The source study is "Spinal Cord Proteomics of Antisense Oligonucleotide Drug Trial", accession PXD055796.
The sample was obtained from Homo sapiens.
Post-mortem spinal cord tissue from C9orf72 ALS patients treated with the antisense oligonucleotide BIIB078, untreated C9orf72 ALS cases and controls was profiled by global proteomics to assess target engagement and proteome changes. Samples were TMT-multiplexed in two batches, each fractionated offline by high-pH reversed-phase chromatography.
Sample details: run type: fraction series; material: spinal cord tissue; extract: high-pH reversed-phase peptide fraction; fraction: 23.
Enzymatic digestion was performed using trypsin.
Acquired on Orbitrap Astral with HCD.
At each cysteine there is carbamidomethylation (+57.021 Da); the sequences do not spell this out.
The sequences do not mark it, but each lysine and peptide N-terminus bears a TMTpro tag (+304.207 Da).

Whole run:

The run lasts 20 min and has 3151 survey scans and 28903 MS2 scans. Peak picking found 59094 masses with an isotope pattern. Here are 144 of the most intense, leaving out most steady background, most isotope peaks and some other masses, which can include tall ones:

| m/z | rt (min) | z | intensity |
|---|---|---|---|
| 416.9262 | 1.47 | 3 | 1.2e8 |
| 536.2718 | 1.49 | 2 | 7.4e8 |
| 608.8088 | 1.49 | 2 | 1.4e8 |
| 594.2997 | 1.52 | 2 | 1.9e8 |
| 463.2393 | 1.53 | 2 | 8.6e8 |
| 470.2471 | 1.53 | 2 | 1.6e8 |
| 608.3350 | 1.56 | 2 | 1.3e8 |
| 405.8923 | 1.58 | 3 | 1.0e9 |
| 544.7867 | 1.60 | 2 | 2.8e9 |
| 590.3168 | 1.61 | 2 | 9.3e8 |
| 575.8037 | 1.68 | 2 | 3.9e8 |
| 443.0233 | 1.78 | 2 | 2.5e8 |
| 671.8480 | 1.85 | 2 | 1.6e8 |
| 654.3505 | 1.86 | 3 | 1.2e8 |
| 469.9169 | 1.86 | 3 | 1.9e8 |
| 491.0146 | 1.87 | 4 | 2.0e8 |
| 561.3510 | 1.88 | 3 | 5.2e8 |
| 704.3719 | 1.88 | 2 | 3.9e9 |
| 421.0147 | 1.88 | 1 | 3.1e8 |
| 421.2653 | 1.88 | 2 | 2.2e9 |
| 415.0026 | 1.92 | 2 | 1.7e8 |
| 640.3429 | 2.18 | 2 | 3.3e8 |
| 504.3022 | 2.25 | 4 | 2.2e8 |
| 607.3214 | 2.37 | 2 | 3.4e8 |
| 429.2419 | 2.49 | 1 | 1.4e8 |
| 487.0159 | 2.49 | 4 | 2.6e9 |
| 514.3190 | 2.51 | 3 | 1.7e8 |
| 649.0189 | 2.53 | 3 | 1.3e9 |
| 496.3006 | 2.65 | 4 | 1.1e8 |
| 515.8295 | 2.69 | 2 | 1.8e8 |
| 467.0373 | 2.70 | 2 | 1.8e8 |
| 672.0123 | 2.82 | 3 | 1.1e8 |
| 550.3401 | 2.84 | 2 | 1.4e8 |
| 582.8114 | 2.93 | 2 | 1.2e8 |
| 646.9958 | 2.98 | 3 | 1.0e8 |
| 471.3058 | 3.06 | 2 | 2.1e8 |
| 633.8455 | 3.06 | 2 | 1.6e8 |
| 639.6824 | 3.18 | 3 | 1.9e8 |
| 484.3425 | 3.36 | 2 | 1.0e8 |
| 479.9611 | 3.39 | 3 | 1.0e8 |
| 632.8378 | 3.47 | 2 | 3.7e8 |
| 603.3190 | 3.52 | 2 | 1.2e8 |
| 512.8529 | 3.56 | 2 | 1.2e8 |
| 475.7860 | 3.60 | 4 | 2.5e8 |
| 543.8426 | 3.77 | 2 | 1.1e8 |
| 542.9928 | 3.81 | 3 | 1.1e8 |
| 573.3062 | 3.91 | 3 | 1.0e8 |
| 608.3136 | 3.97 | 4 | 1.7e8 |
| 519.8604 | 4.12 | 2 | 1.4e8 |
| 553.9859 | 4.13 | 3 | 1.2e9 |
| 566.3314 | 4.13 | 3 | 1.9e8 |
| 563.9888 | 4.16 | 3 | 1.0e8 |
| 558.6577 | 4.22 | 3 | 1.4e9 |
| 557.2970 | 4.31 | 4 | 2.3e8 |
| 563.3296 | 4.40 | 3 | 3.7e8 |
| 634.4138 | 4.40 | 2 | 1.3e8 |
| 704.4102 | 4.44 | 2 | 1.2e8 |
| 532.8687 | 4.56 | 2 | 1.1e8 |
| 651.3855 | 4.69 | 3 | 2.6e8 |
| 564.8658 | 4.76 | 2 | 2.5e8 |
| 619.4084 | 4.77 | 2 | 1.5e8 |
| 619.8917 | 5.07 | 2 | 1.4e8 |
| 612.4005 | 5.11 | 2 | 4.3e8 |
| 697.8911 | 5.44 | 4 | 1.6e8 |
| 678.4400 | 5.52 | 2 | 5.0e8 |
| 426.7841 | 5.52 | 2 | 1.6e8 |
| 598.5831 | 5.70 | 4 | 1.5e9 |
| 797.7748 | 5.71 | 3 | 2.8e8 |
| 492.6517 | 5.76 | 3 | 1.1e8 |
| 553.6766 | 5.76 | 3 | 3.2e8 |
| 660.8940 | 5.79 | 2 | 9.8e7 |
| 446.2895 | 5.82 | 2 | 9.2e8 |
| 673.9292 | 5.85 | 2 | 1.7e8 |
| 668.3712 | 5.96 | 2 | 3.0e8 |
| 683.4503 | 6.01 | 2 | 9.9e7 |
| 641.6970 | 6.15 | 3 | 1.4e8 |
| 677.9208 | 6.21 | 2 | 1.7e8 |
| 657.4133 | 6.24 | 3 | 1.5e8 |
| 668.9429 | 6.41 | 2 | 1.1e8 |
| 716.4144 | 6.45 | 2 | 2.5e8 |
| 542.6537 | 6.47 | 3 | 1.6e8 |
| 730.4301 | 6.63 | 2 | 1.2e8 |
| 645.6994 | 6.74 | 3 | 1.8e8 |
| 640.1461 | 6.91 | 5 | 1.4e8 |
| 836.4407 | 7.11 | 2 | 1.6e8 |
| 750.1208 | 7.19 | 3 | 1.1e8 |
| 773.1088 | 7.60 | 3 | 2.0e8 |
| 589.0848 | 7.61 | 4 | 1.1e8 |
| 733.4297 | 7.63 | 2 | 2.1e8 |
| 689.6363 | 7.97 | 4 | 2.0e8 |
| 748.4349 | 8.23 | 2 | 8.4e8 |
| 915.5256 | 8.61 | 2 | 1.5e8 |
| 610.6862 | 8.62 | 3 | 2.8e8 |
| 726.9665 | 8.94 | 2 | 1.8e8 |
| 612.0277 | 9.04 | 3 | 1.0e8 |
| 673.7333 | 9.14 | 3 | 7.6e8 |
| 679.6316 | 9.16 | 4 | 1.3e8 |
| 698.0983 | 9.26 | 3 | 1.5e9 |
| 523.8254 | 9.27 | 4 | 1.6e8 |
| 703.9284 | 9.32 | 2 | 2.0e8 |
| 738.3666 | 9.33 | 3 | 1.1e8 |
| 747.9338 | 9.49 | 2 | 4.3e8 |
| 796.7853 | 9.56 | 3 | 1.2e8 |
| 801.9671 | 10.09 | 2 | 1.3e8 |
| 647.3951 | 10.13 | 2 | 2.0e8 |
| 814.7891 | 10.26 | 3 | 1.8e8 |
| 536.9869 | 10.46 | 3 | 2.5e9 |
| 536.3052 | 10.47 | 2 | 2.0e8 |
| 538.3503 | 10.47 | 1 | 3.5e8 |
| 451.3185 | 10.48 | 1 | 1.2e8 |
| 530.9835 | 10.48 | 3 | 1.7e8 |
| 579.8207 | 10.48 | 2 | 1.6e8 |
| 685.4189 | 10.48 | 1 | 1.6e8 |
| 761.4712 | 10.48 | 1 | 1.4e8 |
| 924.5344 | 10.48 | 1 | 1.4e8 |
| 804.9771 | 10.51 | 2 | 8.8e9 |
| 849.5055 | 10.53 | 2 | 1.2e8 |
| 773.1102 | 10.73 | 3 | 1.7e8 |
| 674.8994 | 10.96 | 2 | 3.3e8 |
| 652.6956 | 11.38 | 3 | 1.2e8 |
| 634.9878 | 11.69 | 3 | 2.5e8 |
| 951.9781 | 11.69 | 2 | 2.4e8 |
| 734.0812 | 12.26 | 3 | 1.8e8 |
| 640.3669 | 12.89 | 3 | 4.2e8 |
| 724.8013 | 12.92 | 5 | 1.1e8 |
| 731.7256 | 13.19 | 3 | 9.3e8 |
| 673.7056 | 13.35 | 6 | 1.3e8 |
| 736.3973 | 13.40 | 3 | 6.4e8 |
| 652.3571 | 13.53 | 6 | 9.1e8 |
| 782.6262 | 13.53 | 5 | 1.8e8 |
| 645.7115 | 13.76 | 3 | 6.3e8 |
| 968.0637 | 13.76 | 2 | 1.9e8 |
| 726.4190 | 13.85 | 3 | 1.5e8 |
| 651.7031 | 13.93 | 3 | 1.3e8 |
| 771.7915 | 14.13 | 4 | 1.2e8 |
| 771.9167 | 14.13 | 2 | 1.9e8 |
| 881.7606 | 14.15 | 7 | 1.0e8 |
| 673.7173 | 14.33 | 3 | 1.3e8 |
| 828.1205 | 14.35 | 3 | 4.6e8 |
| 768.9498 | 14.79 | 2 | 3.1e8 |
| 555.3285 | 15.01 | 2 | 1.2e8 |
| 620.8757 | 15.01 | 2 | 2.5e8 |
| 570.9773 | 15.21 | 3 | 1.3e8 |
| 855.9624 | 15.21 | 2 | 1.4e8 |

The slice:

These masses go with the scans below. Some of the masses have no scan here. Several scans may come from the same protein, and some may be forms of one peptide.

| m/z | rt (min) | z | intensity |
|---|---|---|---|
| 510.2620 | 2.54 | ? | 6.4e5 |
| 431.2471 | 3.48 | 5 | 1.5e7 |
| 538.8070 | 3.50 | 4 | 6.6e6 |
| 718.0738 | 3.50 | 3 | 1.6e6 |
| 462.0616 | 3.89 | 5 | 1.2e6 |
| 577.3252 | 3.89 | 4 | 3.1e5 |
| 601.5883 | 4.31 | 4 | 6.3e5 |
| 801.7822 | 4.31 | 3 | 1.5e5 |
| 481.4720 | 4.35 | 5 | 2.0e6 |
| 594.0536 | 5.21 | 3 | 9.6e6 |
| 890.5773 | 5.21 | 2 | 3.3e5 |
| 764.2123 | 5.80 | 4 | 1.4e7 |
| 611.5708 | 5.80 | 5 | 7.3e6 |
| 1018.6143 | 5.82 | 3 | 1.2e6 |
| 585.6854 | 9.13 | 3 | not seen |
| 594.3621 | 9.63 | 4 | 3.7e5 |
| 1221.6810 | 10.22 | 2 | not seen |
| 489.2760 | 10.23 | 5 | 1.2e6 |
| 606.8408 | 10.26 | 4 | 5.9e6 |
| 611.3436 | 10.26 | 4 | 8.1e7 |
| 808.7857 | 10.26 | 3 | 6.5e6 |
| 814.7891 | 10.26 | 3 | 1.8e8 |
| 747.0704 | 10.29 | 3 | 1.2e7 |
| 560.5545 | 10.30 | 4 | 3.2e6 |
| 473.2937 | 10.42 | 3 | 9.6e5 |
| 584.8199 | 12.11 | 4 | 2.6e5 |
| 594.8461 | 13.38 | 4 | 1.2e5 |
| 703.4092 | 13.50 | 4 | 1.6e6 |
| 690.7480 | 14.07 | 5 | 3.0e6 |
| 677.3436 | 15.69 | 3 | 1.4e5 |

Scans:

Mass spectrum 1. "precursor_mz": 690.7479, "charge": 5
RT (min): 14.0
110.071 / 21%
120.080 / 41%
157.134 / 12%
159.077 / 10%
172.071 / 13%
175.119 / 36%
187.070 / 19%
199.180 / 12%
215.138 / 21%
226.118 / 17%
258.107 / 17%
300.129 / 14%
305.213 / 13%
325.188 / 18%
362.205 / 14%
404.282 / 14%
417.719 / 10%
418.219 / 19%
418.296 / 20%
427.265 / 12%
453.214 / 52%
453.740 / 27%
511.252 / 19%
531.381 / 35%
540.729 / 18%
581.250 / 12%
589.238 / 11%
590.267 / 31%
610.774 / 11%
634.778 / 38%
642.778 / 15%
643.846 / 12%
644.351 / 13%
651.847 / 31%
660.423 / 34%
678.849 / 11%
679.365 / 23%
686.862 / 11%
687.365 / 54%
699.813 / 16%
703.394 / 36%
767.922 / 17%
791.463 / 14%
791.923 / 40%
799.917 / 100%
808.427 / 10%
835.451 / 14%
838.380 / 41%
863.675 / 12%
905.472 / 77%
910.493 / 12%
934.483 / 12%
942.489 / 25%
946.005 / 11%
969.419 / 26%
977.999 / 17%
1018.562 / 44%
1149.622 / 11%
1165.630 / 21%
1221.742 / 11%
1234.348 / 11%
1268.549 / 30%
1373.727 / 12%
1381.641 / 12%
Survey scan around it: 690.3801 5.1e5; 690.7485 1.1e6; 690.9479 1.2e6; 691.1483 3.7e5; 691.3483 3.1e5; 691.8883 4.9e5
ID: LLEMNLM(+15.99)HAPQVADAILGNQMFTHYDR via the M+1 peak
Reliability: 90%
Competing matches: LLEM(+15.99)NLMHAPQVADAILGNQMFTHYDR via the M+1 peak (10%)
The doubt is over which residue is modified.
Protein: Clathrin heavy chain 1 (CLTC, Q00610)
Fragment annotation for the leading candidate: 110.07 (imm(H)); 120.08 (imm(F)); 159.08 (int AD-CO); 172.07 (int GN); 175.12 (y1+); 187.07 (int AD); 226.12 (int PQ); 258.11 (int ADA); 300.13 (int GNQ); 305.21 (tag ion); 325.19 (int PQV); 418.30 (b1+); 453.21 (y3+); 511.25 (int PQVAD); 531.38 (b2+); 540.73 (y8-NH3++); 590.27 (y4+); 634.78 (y10++); 651.85 (b8++); 660.42 (b3+); 678.85 (b9-NH3++); 687.37 (b9++); 791.46 (b4+); 799.92 (b11++); 838.38 (y6+); 942.49 (b14++); 969.42 (y7+); 978.00 (b15++); 1165.63 (b7+); 1268.55 (y10+); 1373.73 (b9+); 1381.64 (y11+)

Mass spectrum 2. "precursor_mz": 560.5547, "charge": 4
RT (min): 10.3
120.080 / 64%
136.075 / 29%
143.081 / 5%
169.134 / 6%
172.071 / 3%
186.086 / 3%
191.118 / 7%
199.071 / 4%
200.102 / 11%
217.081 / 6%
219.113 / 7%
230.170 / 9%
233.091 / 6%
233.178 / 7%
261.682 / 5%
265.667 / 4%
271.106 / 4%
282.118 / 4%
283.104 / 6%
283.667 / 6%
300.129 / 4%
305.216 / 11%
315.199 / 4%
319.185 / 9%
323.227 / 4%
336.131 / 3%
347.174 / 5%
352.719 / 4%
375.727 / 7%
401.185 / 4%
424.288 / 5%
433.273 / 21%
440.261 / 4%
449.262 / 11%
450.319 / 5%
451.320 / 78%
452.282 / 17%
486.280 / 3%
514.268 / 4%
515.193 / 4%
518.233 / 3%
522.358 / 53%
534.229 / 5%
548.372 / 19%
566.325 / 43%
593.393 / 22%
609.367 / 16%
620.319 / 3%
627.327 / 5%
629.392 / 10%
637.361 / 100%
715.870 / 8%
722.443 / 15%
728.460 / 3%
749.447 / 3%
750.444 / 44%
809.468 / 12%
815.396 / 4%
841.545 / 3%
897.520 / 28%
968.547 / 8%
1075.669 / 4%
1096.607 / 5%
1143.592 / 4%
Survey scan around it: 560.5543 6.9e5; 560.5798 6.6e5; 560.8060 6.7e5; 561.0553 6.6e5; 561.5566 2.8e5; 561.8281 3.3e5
ID: FNALFAQGNYSEAAK
Reliability: 99%
Protein: Clathrin heavy chain 1 (CLTC, Q00610)
Fragment annotation: 120.08 (imm(F)); 136.08 (imm(Y)); 143.08 (int AA); 172.07 (int GN); 186.09 (int NA); 191.12 (int FA-CO); 199.07 (int SE-H2O); 200.10 (int AQ); 217.08 (int SE); 219.11 (int FA); 261.68 (y2++); 300.13 (int QGN); 305.22 (tag ion); 352.72 (y4-H2O++); 424.29 (a1+); 451.32 (y1+); 452.28 (b1+); 522.36 (y2+); 566.33 (b2+); 593.39 (y3+); 609.37 (a3+); 627.33 (y9-H2O++); 637.36 (b3+); 722.44 (y4+); 750.44 (b4+); 809.47 (y5+); 897.52 (b5+); 968.55 (b6+); 1096.61 (b7+); 1143.59 (y8+)

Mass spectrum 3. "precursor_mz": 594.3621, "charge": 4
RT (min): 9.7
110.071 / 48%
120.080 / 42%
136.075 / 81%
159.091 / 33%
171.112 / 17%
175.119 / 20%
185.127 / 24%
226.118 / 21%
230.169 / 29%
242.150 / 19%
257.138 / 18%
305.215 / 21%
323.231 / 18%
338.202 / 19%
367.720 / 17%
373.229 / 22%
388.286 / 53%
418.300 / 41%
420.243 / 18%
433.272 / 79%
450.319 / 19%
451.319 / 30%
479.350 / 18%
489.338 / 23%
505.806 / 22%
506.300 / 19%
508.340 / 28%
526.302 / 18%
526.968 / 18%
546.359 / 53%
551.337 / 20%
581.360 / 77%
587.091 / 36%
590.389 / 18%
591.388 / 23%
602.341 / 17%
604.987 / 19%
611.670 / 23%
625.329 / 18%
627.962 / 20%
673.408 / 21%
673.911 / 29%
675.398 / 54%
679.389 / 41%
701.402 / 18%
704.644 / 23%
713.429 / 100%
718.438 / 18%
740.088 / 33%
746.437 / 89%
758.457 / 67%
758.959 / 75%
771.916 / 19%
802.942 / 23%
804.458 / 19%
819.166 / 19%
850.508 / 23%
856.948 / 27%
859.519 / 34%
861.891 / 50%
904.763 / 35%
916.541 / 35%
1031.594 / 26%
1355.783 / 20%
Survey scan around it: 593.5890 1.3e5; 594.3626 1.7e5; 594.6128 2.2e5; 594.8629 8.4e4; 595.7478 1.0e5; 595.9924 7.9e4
ID: QLEALGLAEKPQLVTR
Reliability: 99%
Protein: Synaptojanin-1 (SYNJ1, O43426)
Fragment annotation: 175.12 (y1+); 242.15 (int ALG); 305.22 (tag ion); 433.27 (b1+); 546.36 (b2+); 673.41 (y9++); 673.91 (y9++ iso1); 675.40 (b3+); 713.43 (y6+); 718.44 (a4+); 746.44 (b4+); 758.46 (y11++); 758.96 (y11++ iso1); 859.52 (b5+); 916.54 (b6+)

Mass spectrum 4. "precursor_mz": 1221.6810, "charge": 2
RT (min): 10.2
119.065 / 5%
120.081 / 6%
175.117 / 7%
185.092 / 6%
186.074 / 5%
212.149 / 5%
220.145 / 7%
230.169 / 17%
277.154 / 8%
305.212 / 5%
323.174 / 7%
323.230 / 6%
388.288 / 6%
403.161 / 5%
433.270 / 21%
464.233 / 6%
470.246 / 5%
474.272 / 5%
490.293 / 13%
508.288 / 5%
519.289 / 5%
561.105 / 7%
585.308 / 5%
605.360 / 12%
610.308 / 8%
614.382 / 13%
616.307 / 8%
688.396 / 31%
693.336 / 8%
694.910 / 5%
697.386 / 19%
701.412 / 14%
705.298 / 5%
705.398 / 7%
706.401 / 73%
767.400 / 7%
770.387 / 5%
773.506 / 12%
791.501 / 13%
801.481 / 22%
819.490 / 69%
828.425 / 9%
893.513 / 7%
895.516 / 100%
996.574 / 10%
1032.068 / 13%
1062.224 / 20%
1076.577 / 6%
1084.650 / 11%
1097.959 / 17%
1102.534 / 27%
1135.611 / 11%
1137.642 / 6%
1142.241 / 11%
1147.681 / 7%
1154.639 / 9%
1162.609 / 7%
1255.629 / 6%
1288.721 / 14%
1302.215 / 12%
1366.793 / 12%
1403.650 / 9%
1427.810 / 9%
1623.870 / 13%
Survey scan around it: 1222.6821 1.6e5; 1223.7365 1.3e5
ID: GATATLPCVLGTTPPSYK
Reliability: 99%
Protein: Hyaluronan and proteoglycan link protein 2 (HAPLN2, Q9GZV7)
Fragment annotation: 185.09 (int PS); 305.21 (tag ion); 433.27 (b2+); 470.25 (int LPCV); 605.36 (b4+); 614.38 (y2+); 688.40 (b5-H2O+); 701.41 (y3+); 706.40 (b5+); 801.48 (b6-H2O+); 819.49 (b6+); 895.52 (y5+); 996.57 (y6+); 1032.07 (y17-H2O++); 1076.58 (b8+); 1154.64 (y8+); 1288.72 (b10+); 1366.79 (y10+); 1623.87 (y12+)

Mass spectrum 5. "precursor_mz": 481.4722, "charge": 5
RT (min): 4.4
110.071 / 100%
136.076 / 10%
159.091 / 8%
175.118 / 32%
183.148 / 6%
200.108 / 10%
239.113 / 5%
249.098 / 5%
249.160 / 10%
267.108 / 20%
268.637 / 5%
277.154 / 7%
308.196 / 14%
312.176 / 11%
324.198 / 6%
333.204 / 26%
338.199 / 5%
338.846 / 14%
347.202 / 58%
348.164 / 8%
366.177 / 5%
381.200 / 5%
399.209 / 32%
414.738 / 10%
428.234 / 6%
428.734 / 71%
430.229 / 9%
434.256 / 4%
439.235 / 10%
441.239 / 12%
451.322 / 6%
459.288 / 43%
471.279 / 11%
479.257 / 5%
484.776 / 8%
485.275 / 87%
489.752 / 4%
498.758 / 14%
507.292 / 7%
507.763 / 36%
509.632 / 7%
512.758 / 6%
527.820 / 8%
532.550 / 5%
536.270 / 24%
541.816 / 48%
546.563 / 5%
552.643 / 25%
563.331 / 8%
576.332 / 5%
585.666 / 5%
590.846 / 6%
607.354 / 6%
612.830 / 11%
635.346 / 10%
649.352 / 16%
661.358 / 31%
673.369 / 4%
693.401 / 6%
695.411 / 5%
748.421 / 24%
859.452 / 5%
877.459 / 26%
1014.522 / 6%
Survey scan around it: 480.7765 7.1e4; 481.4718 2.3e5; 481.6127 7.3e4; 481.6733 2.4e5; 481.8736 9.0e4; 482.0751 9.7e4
ID: PGPHYLLPPIHEVIHSHR
Reliability: 99%
Protein: Hyaluronan and proteoglycan link protein 2 (HAPLN2, Q9GZV7)
Fragment annotation: 110.07 (imm(H)); 136.08 (imm(Y)); 175.12 (y1+); 200.11 (y3++); 239.11 (int HE-CO); 249.10 (int HE-H2O); 249.16 (int YL-CO); 267.11 (int HE); 268.64 (y4++); 277.15 (int YL); 308.20 (int LPP); 312.18 (y2+); 338.20 (b4-H2O++); 338.85 (y8+++); 347.20 (b4++); 348.16 (int HEV-H2O); 366.18 (int HEV); 381.20 (y3-H2O+); 399.21 (y3+); 428.73 (b5++); 430.23 (y7-H2O++); 439.24 (y7++); 441.24 (y11+++); 459.29 (b2+); 479.26 (int IHEV); 485.28 (b6++); 498.76 (y8-H2O++); 507.76 (y8++); 509.63 (b11+++); 536.27 (y4+); 541.82 (b7++); 552.64 (b12+++); 585.67 (b13+++); 612.83 (y10++); 649.35 (y5+); 661.36 (y11++); 673.37 (int PPIHEV); 693.40 (b4+); 695.41 (b10++); 748.42 (y6+); 859.45 (y7-H2O+); 877.46 (y7+); 1014.52 (y8+)

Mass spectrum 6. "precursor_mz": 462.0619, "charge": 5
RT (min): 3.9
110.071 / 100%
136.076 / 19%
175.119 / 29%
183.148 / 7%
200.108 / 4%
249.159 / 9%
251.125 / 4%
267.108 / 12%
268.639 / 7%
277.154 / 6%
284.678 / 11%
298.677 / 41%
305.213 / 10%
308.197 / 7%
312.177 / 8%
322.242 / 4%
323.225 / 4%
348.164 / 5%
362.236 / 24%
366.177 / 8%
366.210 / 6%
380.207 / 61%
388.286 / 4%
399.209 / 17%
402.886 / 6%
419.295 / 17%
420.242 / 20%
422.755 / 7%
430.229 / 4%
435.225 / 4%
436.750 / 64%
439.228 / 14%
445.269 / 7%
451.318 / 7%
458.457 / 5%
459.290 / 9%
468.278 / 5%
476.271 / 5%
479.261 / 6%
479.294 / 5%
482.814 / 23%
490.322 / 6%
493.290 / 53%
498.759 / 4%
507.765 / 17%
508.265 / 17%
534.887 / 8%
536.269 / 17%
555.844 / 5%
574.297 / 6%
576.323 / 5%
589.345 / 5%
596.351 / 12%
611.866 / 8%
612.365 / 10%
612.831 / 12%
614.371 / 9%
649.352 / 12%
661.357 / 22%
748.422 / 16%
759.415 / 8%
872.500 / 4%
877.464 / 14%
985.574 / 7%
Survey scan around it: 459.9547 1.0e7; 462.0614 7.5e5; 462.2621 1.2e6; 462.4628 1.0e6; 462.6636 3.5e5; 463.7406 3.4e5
Against scan 5, the neutral mass is about 97.05 Da lighter. Recurring here: scan 5's y4++, y5+, y6+, y7+, y7++, y8++, y10++ and y11++. Moved by the same mass, divided by the ion's charge: that scan's b2+ to 362.24 (b1+ here), b4+ to 596.35 (b3+ here), b4++ to 298.68 (b3++ here), b5++ to 380.21 (b4++ here), b6++ to 436.75 (b5++ here).
ID: GPHYLLPPIHEVIHSHR
Reliability: 99%
Protein: Hyaluronan and proteoglycan link protein 2 (HAPLN2, Q9GZV7)
Fragment annotation: 110.07 (imm(H)); 136.08 (imm(Y)); 175.12 (y1+); 200.11 (y3++); 249.16 (int YL-CO); 267.11 (int HE); 268.64 (y4++); 277.15 (int YL); 298.68 (b3++); 305.21 (tag ion); 308.20 (int LPP); 312.18 (y2+); 348.16 (int HEV-H2O); 362.24 (b1+); 366.18 (int HEV); 380.21 (b4++); 399.21 (y3+); 430.23 (y7-H2O++); 436.75 (b5++); 439.23 (y7++); 458.46 (parent-H2O^5); 459.29 (b2+); 479.26 (int IHEV); 493.29 (b6++); 498.76 (y8-H2O++); 507.77 (y8++); 508.27 (y8++ iso1); 536.27 (y4+); 574.30 (int PPIHE); 596.35 (b3+); 612.83 (y10++); 649.35 (y5+); 661.36 (y11++); 748.42 (y6+); 759.42 (b4+); 872.50 (b5+); 877.46 (y7+); 985.57 (b6+)

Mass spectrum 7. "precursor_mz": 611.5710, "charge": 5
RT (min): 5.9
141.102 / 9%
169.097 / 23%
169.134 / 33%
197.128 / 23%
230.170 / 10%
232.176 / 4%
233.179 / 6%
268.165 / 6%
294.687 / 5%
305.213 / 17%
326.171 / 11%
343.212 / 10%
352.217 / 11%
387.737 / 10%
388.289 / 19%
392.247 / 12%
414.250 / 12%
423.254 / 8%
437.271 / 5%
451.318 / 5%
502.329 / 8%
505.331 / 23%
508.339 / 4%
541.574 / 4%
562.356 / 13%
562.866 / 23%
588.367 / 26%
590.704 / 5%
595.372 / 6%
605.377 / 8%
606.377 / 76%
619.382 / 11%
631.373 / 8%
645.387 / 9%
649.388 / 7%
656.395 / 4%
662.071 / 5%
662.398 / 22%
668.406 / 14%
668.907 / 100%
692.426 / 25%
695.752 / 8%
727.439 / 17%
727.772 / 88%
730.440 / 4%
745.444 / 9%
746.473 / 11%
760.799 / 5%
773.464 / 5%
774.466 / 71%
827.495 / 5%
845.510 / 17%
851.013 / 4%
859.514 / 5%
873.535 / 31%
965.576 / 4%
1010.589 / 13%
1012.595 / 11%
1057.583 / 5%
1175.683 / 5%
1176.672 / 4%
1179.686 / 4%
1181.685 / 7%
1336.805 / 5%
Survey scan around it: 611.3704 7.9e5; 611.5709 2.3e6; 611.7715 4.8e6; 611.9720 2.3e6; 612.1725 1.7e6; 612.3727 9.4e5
ID: SLTPAVPVESKPDKPSGK
Reliability: 99%
Protein: Calpastatin (CAST, P20810)
Fragment annotation: 141.10 (int PA-CO); 169.10 (int PA); 169.13 (int VP-CO); 197.13 (int VP); 268.17 (int PAV); 305.21 (tag ion); 326.17 (int PVE); 392.25 (b1+); 451.32 (y1+); 505.33 (b2+); 508.34 (y2+); 562.87 (y5++); 588.37 (b3-H2O+); 595.37 (y3+); 606.38 (b3+); 619.38 (y9+++); 645.39 (int KPD); 662.40 (y10+++); 668.91 (y7++); 692.43 (y4+); 727.77 (y12+++); 746.47 (a5+); 760.80 (y13+++); 774.47 (b5+); 851.01 (b11-NH3++); 859.51 (b11++); 873.54 (b6+); 1336.81 (y7+)

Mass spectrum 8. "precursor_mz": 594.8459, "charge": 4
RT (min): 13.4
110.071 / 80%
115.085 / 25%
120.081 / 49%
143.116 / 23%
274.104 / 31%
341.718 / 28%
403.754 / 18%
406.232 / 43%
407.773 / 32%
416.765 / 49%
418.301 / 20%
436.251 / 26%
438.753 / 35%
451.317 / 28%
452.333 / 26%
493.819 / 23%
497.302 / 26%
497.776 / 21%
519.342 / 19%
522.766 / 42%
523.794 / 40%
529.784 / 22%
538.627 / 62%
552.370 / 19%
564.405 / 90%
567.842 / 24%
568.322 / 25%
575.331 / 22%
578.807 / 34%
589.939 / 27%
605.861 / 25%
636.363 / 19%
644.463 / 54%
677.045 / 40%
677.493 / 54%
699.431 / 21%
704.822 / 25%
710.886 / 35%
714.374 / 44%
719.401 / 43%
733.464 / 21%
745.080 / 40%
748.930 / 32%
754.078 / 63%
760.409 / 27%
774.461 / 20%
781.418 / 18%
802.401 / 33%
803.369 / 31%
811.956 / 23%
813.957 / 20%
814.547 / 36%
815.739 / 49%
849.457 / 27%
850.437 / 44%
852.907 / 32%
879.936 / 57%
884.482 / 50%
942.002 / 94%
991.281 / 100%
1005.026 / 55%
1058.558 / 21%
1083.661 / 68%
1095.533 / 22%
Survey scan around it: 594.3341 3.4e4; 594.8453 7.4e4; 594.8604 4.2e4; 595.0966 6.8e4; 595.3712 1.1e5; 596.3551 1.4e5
ID: DFFHGLRVDAVHLLK via the M+1 peak
Reliability: 35%
Competing matches: anything else (65%)
Protein: RNA-binding protein 12 (RBM12, Q9NTZ6), if the peptide is right
Fragment annotation: 110.07 (imm(H)); 120.08 (imm(F)); 407.77 (y4++); 451.32 (y1+); 564.41 (y2+); 677.49 (y3+); 714.37 (b3+); 781.42 (b11++); 814.55 (y4+)

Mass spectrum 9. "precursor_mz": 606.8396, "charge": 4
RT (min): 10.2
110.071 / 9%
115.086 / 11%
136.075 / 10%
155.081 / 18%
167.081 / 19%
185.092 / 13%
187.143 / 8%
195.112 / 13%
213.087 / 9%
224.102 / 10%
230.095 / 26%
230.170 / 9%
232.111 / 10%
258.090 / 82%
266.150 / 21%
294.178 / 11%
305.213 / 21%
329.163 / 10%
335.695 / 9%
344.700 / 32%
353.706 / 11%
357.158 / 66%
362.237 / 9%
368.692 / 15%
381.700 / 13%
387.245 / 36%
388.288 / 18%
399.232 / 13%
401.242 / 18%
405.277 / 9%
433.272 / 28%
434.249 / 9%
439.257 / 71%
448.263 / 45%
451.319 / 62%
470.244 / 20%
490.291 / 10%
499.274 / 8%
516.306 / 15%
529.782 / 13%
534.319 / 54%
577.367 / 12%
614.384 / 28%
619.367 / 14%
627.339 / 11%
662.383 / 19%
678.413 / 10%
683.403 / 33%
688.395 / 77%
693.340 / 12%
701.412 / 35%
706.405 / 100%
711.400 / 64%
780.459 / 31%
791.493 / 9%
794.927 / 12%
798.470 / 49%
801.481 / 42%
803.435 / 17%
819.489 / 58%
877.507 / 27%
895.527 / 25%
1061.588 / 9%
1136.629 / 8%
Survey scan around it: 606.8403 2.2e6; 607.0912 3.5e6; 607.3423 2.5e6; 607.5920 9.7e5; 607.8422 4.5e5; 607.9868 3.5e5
ID: no reliable match

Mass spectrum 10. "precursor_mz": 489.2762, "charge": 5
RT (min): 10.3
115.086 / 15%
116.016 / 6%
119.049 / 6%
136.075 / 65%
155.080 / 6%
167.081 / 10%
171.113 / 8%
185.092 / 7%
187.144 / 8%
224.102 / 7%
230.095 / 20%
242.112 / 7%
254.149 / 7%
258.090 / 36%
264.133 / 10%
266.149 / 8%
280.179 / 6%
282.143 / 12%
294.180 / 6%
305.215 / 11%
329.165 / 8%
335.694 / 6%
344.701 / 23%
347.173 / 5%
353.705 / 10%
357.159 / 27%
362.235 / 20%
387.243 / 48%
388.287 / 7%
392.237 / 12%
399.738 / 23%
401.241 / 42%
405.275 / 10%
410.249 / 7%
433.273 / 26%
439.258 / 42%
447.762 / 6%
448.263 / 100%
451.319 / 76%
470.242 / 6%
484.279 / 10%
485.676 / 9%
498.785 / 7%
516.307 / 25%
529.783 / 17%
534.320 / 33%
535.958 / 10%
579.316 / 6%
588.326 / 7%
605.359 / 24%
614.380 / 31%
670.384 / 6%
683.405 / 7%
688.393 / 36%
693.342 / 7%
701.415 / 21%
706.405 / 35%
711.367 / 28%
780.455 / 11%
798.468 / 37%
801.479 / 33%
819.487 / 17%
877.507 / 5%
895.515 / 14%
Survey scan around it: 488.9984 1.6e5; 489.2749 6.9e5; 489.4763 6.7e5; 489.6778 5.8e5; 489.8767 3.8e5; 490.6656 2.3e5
The same neutral mass as scan 4, in a different charge state and at about the same time. Shared peaks include that scan's b2+, b4+, b5+, b6+, y2+, y3+ and y5+.
ID: GATATLPCVLGTTPPSYK
Reliability: 99%
Protein: Hyaluronan and proteoglycan link protein 2 (HAPLN2, Q9GZV7)
Fragment annotation: 136.08 (imm(Y)); 167.08 (int PS-H2O); 171.11 (int LG); 185.09 (int PS); 230.10 (int PC-CO); 258.09 (int PC); 264.13 (int PPS-H2O); 282.14 (int PPS); 305.22 (tag ion); 357.16 (int PCV); 362.24 (b1+); 399.74 (y4++); 405.28 (a2+); 433.27 (b2+); 439.26 (y5-H2O++); 448.26 (y5++); 451.32 (y1+); 470.24 (int LPCV); 485.68 (parent-H2O^5); 498.79 (y6++); 516.31 (b3-H2O+); 534.32 (b3+); 605.36 (b4+); 614.38 (y2+); 683.41 (y3-H2O+); 688.39 (b5-H2O+); 701.42 (y3+); 706.41 (b5+); 780.46 (y4-H2O+); 798.47 (y4+); 801.48 (b6-H2O+); 819.49 (b6+); 877.51 (y5-H2O+); 895.52 (y5+)

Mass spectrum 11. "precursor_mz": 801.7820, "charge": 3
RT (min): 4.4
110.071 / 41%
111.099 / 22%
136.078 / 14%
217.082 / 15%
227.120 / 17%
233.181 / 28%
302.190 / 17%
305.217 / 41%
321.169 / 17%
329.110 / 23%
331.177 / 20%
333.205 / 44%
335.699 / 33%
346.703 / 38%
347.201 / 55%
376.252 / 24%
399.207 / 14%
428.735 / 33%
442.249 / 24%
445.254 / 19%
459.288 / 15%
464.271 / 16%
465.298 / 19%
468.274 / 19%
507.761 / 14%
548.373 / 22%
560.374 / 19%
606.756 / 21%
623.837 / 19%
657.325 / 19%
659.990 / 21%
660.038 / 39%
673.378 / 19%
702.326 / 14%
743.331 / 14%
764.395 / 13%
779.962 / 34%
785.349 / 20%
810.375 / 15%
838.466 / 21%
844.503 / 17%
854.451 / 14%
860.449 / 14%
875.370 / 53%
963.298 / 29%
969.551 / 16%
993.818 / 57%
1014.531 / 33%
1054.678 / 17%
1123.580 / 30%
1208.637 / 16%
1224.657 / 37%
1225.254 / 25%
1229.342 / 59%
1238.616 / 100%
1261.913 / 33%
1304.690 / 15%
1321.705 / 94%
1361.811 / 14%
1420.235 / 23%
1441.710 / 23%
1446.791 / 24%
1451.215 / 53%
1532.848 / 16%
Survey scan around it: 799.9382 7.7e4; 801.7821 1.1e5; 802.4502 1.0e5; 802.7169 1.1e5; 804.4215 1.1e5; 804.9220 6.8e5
The same neutral mass as scan 5, in a different charge state and at about the same time. The peaks in common include that scan's b2+, b4++, b5++, y3+, y8+ and y8++.
ID: PGPHYLLPPIHEVIHSHR
Reliability: 85%
Competing matches: anything else (15%)
Protein: Hyaluronan and proteoglycan link protein 2 (HAPLN2, Q9GZV7)
Fragment annotation: 110.07 (imm(H)); 136.08 (imm(Y)); 347.20 (b4++); 399.21 (y3+); 428.74 (b5++); 445.25 (int PPIH); 459.29 (b2+); 507.76 (y8++); 838.47 (b5-H2O+); 860.45 (y7-NH3+); 969.55 (b6+); 1014.53 (y8+); 1224.66 (y10+); 1304.69 (y11-NH3+); 1321.71 (y11+)

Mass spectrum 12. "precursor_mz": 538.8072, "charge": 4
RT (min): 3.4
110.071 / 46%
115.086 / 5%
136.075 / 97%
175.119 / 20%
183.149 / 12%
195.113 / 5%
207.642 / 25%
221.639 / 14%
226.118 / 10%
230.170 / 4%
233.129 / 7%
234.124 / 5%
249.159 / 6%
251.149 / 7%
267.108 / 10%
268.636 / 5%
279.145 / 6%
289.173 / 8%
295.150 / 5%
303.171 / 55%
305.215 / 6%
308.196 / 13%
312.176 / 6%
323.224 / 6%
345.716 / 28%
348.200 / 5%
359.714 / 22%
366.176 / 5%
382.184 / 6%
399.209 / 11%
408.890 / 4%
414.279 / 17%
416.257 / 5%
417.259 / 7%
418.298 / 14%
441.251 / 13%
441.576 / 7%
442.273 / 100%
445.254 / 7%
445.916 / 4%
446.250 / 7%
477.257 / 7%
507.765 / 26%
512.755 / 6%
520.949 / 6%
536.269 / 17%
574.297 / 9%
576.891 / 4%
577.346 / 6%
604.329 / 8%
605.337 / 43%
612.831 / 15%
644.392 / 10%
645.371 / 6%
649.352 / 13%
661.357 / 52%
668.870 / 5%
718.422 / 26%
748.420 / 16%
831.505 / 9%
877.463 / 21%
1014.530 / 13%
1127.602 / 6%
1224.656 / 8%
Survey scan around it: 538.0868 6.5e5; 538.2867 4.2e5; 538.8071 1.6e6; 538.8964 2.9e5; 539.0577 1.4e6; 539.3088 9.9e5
Relative to scan 6, this peptide measures about 154.07 Da lighter. Recurring here: that scan's y4+, y4++, y5+, y6+, y7+, y8++, y10++ and y11++. Moved by the same mass, divided by the ion's charge: scan 6's b3+ to 442.27 (b1+ here), b3++ to 221.64 (b1++ here), b4+ to 605.34 (b2+ here), b4++ to 303.17 (b2++ here), b5+ to 718.42 (b3+ here).
ID: HYLLPPIHEVIHSHR
Reliability: 99%
Protein: Hyaluronan and proteoglycan link protein 2 (HAPLN2, Q9GZV7)
Fragment annotation: 110.07 (imm(H)); 136.08 (imm(Y)); 175.12 (y1+); 195.11 (int PP); 221.64 (b1++); 251.15 (int IH); 267.11 (int HE); 268.64 (y4++); 295.15 (y2-NH3+); 303.17 (b2++); 305.22 (tag ion); 308.20 (int LPP); 312.18 (y2+); 348.20 (int PIH); 359.71 (b3++); 366.18 (int HEV); 382.18 (y3-NH3+); 399.21 (y3+); 408.89 (y10+++); 414.28 (a1+); 416.26 (b4++); 442.27 (b1+); 445.25 (int PPIH); 507.77 (y8++); 536.27 (y4+); 574.30 (int PPIHE); 577.35 (a2+); 605.34 (b2+); 612.83 (y10++); 649.35 (y5+); 661.36 (y11++); 718.42 (b3+); 748.42 (y6+); 831.51 (b4+); 877.46 (y7+); 1014.53 (y8+); 1127.60 (y9+); 1224.66 (y10+)

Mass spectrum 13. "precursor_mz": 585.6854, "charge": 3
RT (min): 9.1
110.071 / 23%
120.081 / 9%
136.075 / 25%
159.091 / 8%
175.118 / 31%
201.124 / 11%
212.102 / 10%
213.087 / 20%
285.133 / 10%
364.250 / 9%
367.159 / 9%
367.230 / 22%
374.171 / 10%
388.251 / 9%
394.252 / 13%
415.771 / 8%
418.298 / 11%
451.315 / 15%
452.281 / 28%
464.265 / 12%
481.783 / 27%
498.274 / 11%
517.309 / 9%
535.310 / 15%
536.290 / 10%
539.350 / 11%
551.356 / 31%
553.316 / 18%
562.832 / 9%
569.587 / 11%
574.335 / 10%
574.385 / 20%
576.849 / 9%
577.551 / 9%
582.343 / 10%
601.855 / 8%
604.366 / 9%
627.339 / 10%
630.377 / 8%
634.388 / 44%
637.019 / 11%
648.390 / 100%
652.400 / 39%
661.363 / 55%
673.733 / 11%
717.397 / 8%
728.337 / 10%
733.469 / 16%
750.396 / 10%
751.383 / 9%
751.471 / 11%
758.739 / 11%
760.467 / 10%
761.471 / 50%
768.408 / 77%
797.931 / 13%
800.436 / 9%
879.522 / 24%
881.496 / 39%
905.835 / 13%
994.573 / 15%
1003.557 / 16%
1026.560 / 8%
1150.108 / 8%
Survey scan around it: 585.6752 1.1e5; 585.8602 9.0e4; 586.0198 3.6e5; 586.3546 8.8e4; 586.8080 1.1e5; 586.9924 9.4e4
ID: ETLILITNGLHAR
Reliability: 98%
Protein: Hyaluronan and proteoglycan link protein 2 (HAPLN2, Q9GZV7)
Fragment annotation: 110.07 (imm(H)); 175.12 (y1+); 535.31 (b2+); 536.29 (y5-NH3+); 553.32 (y5+); 630.38 (b3-H2O+); 648.39 (b3+); 652.40 (y12-H2O++); 750.40 (y7-H2O+); 751.38 (y7-NH3+); 761.47 (b4+); 768.41 (y7+); 881.50 (y8+); 994.57 (y9+)

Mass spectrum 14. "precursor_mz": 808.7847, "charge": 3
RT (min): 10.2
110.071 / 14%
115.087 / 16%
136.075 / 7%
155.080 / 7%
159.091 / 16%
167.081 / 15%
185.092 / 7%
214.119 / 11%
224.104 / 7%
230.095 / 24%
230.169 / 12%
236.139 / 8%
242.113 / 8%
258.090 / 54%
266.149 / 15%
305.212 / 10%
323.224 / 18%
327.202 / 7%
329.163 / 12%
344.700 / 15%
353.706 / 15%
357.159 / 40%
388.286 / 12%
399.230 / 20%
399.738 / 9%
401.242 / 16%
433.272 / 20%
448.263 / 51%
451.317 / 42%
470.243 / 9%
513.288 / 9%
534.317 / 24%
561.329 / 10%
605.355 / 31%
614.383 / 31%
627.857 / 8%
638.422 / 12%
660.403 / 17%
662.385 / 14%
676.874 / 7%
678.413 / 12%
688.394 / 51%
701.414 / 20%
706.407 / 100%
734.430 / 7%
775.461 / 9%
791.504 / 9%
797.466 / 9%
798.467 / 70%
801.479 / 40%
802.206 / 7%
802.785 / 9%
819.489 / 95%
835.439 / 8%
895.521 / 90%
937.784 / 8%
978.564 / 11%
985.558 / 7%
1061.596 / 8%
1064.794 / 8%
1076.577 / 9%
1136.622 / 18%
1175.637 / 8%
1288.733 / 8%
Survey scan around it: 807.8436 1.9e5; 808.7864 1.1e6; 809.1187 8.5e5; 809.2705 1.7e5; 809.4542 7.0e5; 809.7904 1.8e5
Compared with scan 10, the neutral mass is about 18.01 Da lighter. Recurring here: scan 10's b6+, y1+, y2+, y3+, y4+, y4++, y5+ and y5++.
ID: GATATLPCVLGTT(-18.01)PPSYK
Reliability: 70%
Competing matches: GATATLPCVLGT(-18.01)TPPSYK (20%)
The doubt is over which residue is modified.
Protein: Hyaluronan and proteoglycan link protein 2 (HAPLN2, Q9GZV7)
Fragment annotation for the leading candidate: 136.08 (imm(Y)); 167.08 (int TT(-18.01)-H2O); 185.09 (int TT(-18.01)); 224.10 (int GTT(-18.01)-H2O); 230.10 (int PC-CO); 242.11 (int GTT(-18.01)); 258.09 (int PC); 305.21 (tag ion); 357.16 (int PCV); 399.74 (y4++); 433.27 (b2+); 448.26 (y5++); 451.32 (y1+); 470.24 (int LPCV); 534.32 (b3+); 605.36 (b4+); 614.38 (y2+); 678.41 (a5+); 688.39 (b5-H2O+); 701.41 (y3+); 706.41 (b5+); 798.47 (y4+); 801.48 (b6-H2O+); 802.79 (parent-H2O+++); 819.49 (b6+); 895.52 (y5+); 978.56 (y6+); 1061.60 (y7-H2O+); 1076.58 (b8+); 1136.62 (y8+); 1175.64 (b9+); 1288.73 (b10+)

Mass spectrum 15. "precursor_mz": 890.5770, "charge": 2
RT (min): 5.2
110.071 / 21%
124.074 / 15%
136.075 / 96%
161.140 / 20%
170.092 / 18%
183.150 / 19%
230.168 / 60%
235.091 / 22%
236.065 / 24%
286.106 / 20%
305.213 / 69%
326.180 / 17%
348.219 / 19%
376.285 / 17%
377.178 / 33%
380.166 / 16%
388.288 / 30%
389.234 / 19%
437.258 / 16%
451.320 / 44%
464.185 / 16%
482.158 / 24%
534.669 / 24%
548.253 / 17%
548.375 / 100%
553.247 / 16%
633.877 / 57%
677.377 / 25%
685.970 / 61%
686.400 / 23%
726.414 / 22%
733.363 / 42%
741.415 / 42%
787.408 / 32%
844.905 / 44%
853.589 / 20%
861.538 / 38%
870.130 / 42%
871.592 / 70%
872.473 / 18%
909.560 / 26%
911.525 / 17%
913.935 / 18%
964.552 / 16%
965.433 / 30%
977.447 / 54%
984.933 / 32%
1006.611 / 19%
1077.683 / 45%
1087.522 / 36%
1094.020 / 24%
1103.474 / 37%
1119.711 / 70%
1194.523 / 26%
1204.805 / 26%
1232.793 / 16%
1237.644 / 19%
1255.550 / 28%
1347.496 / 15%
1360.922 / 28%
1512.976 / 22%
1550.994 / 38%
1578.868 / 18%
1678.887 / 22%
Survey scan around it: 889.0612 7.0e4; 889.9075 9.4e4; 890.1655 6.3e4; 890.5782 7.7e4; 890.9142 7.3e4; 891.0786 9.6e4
ID: DGKPLLPK
Reliability: 99%
Protein: Calpastatin (CAST, P20810)
Fragment annotation: 305.21 (tag ion); 451.32 (y1+); 548.38 (y2+); 871.59 (y5+); 909.56 (b3+); 1006.61 (b4+); 1119.71 (b5+); 1232.79 (b6+); 1360.92 (y7+)

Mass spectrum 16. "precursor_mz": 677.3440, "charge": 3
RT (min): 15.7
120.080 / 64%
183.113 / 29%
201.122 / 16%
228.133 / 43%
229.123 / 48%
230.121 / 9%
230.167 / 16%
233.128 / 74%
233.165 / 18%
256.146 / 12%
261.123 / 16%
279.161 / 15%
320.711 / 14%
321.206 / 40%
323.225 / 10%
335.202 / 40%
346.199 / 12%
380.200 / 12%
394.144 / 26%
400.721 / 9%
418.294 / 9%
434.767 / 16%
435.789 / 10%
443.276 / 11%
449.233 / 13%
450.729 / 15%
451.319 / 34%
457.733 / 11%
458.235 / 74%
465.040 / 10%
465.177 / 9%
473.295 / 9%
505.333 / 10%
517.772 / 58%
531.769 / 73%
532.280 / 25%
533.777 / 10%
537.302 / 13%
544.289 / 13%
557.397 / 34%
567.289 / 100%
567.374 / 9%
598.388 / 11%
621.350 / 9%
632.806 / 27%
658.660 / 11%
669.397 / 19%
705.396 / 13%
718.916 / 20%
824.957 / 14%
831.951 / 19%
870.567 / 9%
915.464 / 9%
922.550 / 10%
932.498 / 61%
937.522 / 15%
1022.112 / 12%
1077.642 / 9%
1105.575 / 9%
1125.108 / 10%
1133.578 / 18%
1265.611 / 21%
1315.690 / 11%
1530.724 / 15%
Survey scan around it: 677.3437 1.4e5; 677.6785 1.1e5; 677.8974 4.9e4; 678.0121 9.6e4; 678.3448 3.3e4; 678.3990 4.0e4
ID: HNIMDFAMPYFIQV
Reliability: 60%
Competing matches: anything else (40%)
Protein: Clathrin heavy chain 1 (CLTC, Q00610), if the peptide is right
Fragment annotation: 120.08 (imm(F)); 228.13 (y2-H2O+); 335.20 (b3++); 394.14 (int MDF); 400.72 (b4++); 449.23 (b5-H2O++); 458.24 (b5++); 465.18 (int MDFA); 531.77 (b6++); 567.29 (b7++); 632.81 (b8++); 669.40 (b3+); 915.46 (b5+); 1105.58 (a7+); 1133.58 (b7+)

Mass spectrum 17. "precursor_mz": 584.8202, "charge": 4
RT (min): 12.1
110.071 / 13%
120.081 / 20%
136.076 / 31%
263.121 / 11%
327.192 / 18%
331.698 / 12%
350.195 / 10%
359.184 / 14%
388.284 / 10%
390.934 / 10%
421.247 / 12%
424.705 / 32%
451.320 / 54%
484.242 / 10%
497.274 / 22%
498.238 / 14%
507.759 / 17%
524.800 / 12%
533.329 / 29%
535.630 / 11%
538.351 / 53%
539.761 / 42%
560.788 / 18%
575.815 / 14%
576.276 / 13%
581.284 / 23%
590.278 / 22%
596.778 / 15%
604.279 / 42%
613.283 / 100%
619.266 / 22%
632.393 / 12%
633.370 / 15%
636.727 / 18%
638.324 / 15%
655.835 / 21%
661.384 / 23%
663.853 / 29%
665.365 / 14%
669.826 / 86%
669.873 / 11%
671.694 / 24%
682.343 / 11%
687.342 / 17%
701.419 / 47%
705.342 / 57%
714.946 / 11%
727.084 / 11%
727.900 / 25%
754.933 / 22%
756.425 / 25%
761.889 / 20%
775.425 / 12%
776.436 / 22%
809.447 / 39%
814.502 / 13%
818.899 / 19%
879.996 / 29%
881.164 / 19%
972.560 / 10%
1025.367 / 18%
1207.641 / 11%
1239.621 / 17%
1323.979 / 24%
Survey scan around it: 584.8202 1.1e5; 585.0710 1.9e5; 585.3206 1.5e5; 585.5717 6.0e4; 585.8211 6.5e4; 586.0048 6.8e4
ID: AHM(+15.99)GMFTELAILYSK
Reliability: 90%
Competing matches: AHMGM(+15.99)FTELAILYSK (10%)
The doubt is over which residue is modified.
Protein: Clathrin heavy chain 1 (CLTC, Q00610) (or a close relative)
Fragment annotation for the leading candidate: 110.07 (imm(H)); 120.08 (imm(F)); 136.08 (imm(Y)); 359.18 (b4++); 424.71 (b5++); 451.32 (y1+); 498.24 (b6++); 538.35 (y2+); 539.76 (b7-H2O++); 604.28 (b8-H2O++); 613.28 (b8++); 669.83 (b9++); 701.42 (y3+); 705.34 (b10++); 761.89 (b11++); 814.50 (y4+)

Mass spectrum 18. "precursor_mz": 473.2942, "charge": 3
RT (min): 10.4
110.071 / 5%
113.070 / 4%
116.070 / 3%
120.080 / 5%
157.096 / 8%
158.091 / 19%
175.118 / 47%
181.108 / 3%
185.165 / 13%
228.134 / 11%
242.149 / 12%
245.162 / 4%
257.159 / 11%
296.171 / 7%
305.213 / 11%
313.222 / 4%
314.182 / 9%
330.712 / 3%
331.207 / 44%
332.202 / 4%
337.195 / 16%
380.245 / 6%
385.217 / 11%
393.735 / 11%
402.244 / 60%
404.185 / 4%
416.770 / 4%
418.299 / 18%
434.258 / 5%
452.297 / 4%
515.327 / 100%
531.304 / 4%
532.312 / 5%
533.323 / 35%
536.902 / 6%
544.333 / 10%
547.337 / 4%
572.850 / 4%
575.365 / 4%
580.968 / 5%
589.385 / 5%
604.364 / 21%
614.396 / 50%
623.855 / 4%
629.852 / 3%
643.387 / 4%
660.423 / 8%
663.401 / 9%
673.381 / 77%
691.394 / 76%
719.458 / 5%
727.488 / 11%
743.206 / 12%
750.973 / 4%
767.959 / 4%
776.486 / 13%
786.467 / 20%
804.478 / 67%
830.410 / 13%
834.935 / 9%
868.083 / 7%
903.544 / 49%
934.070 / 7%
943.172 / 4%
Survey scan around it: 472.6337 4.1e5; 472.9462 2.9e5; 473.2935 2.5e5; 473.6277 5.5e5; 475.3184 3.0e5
ID: LDASLVIAGVR
Reliability: 99%
Protein: Hyaluronan and proteoglycan link protein 2 (HAPLN2, Q9GZV7)
Fragment annotation: 157.10 (int GV); 158.09 (y1-NH3+); 175.12 (y1+); 228.13 (int AGV); 242.15 (int IAG); 257.16 (y2-NH3+); 305.21 (tag ion); 314.18 (y3-NH3+); 331.21 (y3+); 385.22 (y4-NH3+); 402.24 (y4+); 418.30 (b1+); 515.33 (y5+); 533.32 (b2+); 604.36 (b3+); 614.40 (y6+); 663.40 (a4+); 673.38 (b4-H2O+); 691.39 (b4+); 727.49 (y7+); 776.49 (a5+); 786.47 (b5-H2O+); 804.48 (b5+); 903.54 (b6+)

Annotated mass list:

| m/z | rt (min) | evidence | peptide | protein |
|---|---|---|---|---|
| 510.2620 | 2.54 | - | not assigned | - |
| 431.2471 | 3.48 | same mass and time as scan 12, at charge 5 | HYLLPPIHEVIHSHR | HAPLN2 |
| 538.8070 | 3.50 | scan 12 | HYLLPPIHEVIHSHR | HAPLN2 |
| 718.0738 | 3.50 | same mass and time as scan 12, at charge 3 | HYLLPPIHEVIHSHR | HAPLN2 |
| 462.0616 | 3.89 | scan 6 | GPHYLLPPIHEVIHSHR | HAPLN2 |
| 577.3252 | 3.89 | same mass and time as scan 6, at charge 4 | GPHYLLPPIHEVIHSHR | HAPLN2 |
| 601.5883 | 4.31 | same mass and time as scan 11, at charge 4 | PGPHYLLPPIHEVIHSHR | HAPLN2 |
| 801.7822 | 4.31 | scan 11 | PGPHYLLPPIHEVIHSHR | HAPLN2 |
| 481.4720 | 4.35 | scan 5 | PGPHYLLPPIHEVIHSHR | HAPLN2 |
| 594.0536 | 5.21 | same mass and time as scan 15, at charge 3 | DGKPLLPK | CAST |
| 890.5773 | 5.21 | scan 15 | DGKPLLPK | CAST |
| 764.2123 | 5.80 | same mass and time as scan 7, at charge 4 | SLTPAVPVESKPDKPSGK | CAST |
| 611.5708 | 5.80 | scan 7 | SLTPAVPVESKPDKPSGK | CAST |
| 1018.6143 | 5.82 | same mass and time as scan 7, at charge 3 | SLTPAVPVESKPDKPSGK | CAST |
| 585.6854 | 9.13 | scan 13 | ETLILITNGLHAR | HAPLN2 |
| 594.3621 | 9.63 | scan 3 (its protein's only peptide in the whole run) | QLEALGLAEKPQLVTR | SYNJ1 (rests on one peptide) |
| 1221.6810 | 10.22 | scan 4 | GATATLPCVLGTTPPSYK | HAPLN2 |
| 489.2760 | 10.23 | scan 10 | GATATLPCVLGTTPPSYK | HAPLN2 |
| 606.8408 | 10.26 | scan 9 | not assigned | - |
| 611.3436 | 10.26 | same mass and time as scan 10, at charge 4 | GATATLPCVLGTTPPSYK | HAPLN2 |
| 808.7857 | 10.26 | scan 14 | GATATLPCVLGTT(-18.01)PPSYK (site uncertain) | HAPLN2 |
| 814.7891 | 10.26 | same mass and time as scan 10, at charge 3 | GATATLPCVLGTTPPSYK | HAPLN2 |
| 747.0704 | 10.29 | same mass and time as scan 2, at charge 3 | FNALFAQGNYSEAAK | CLTC |
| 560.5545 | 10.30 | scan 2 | FNALFAQGNYSEAAK | CLTC |
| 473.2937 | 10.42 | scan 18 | LDASLVIAGVR | HAPLN2 |
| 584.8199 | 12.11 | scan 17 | AHM(+15.99)GMFTELAILYSK (site uncertain) | CLTC (or a close relative) |
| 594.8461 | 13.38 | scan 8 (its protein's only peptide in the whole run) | DFFHGLRVDAVHLLK via the M+1 peak (only a guess) | RBM12, if the peptide is right (rests on one peptide) |
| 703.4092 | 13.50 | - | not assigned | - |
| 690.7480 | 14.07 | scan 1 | LLEMNLM(+15.99)HAPQVADAILGNQMFTHYDR via the M+1 peak (site uncertain) | CLTC |
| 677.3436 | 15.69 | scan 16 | HNIMDFAMPYFIQV (uncertain) | CLTC, if the peptide is right |

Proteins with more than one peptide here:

- Scans 1, 2 and 17: 3 peptides of Clathrin heavy chain 1 (CLTC, Q00610). These scans cover residues 368-382, 584-610 and 1312-1326 of its 1675 residues. 1 of the peptides could also come from a close relative. Scan 16 may belong here too.
- Scans 4, 5, 6, 10, 11, 12, 13, 14 and 18: 6 peptides of Hyaluronan and proteoglycan link protein 2 (HAPLN2, Q9GZV7). These scans cover residues 32-67, 80-92 and 109-119 of its 340 residues.
- Scans 7 and 15: 2 peptides of Calpastatin (CAST, P20810). These scans cover residues 133-150 and 490-497 of its 708 residues.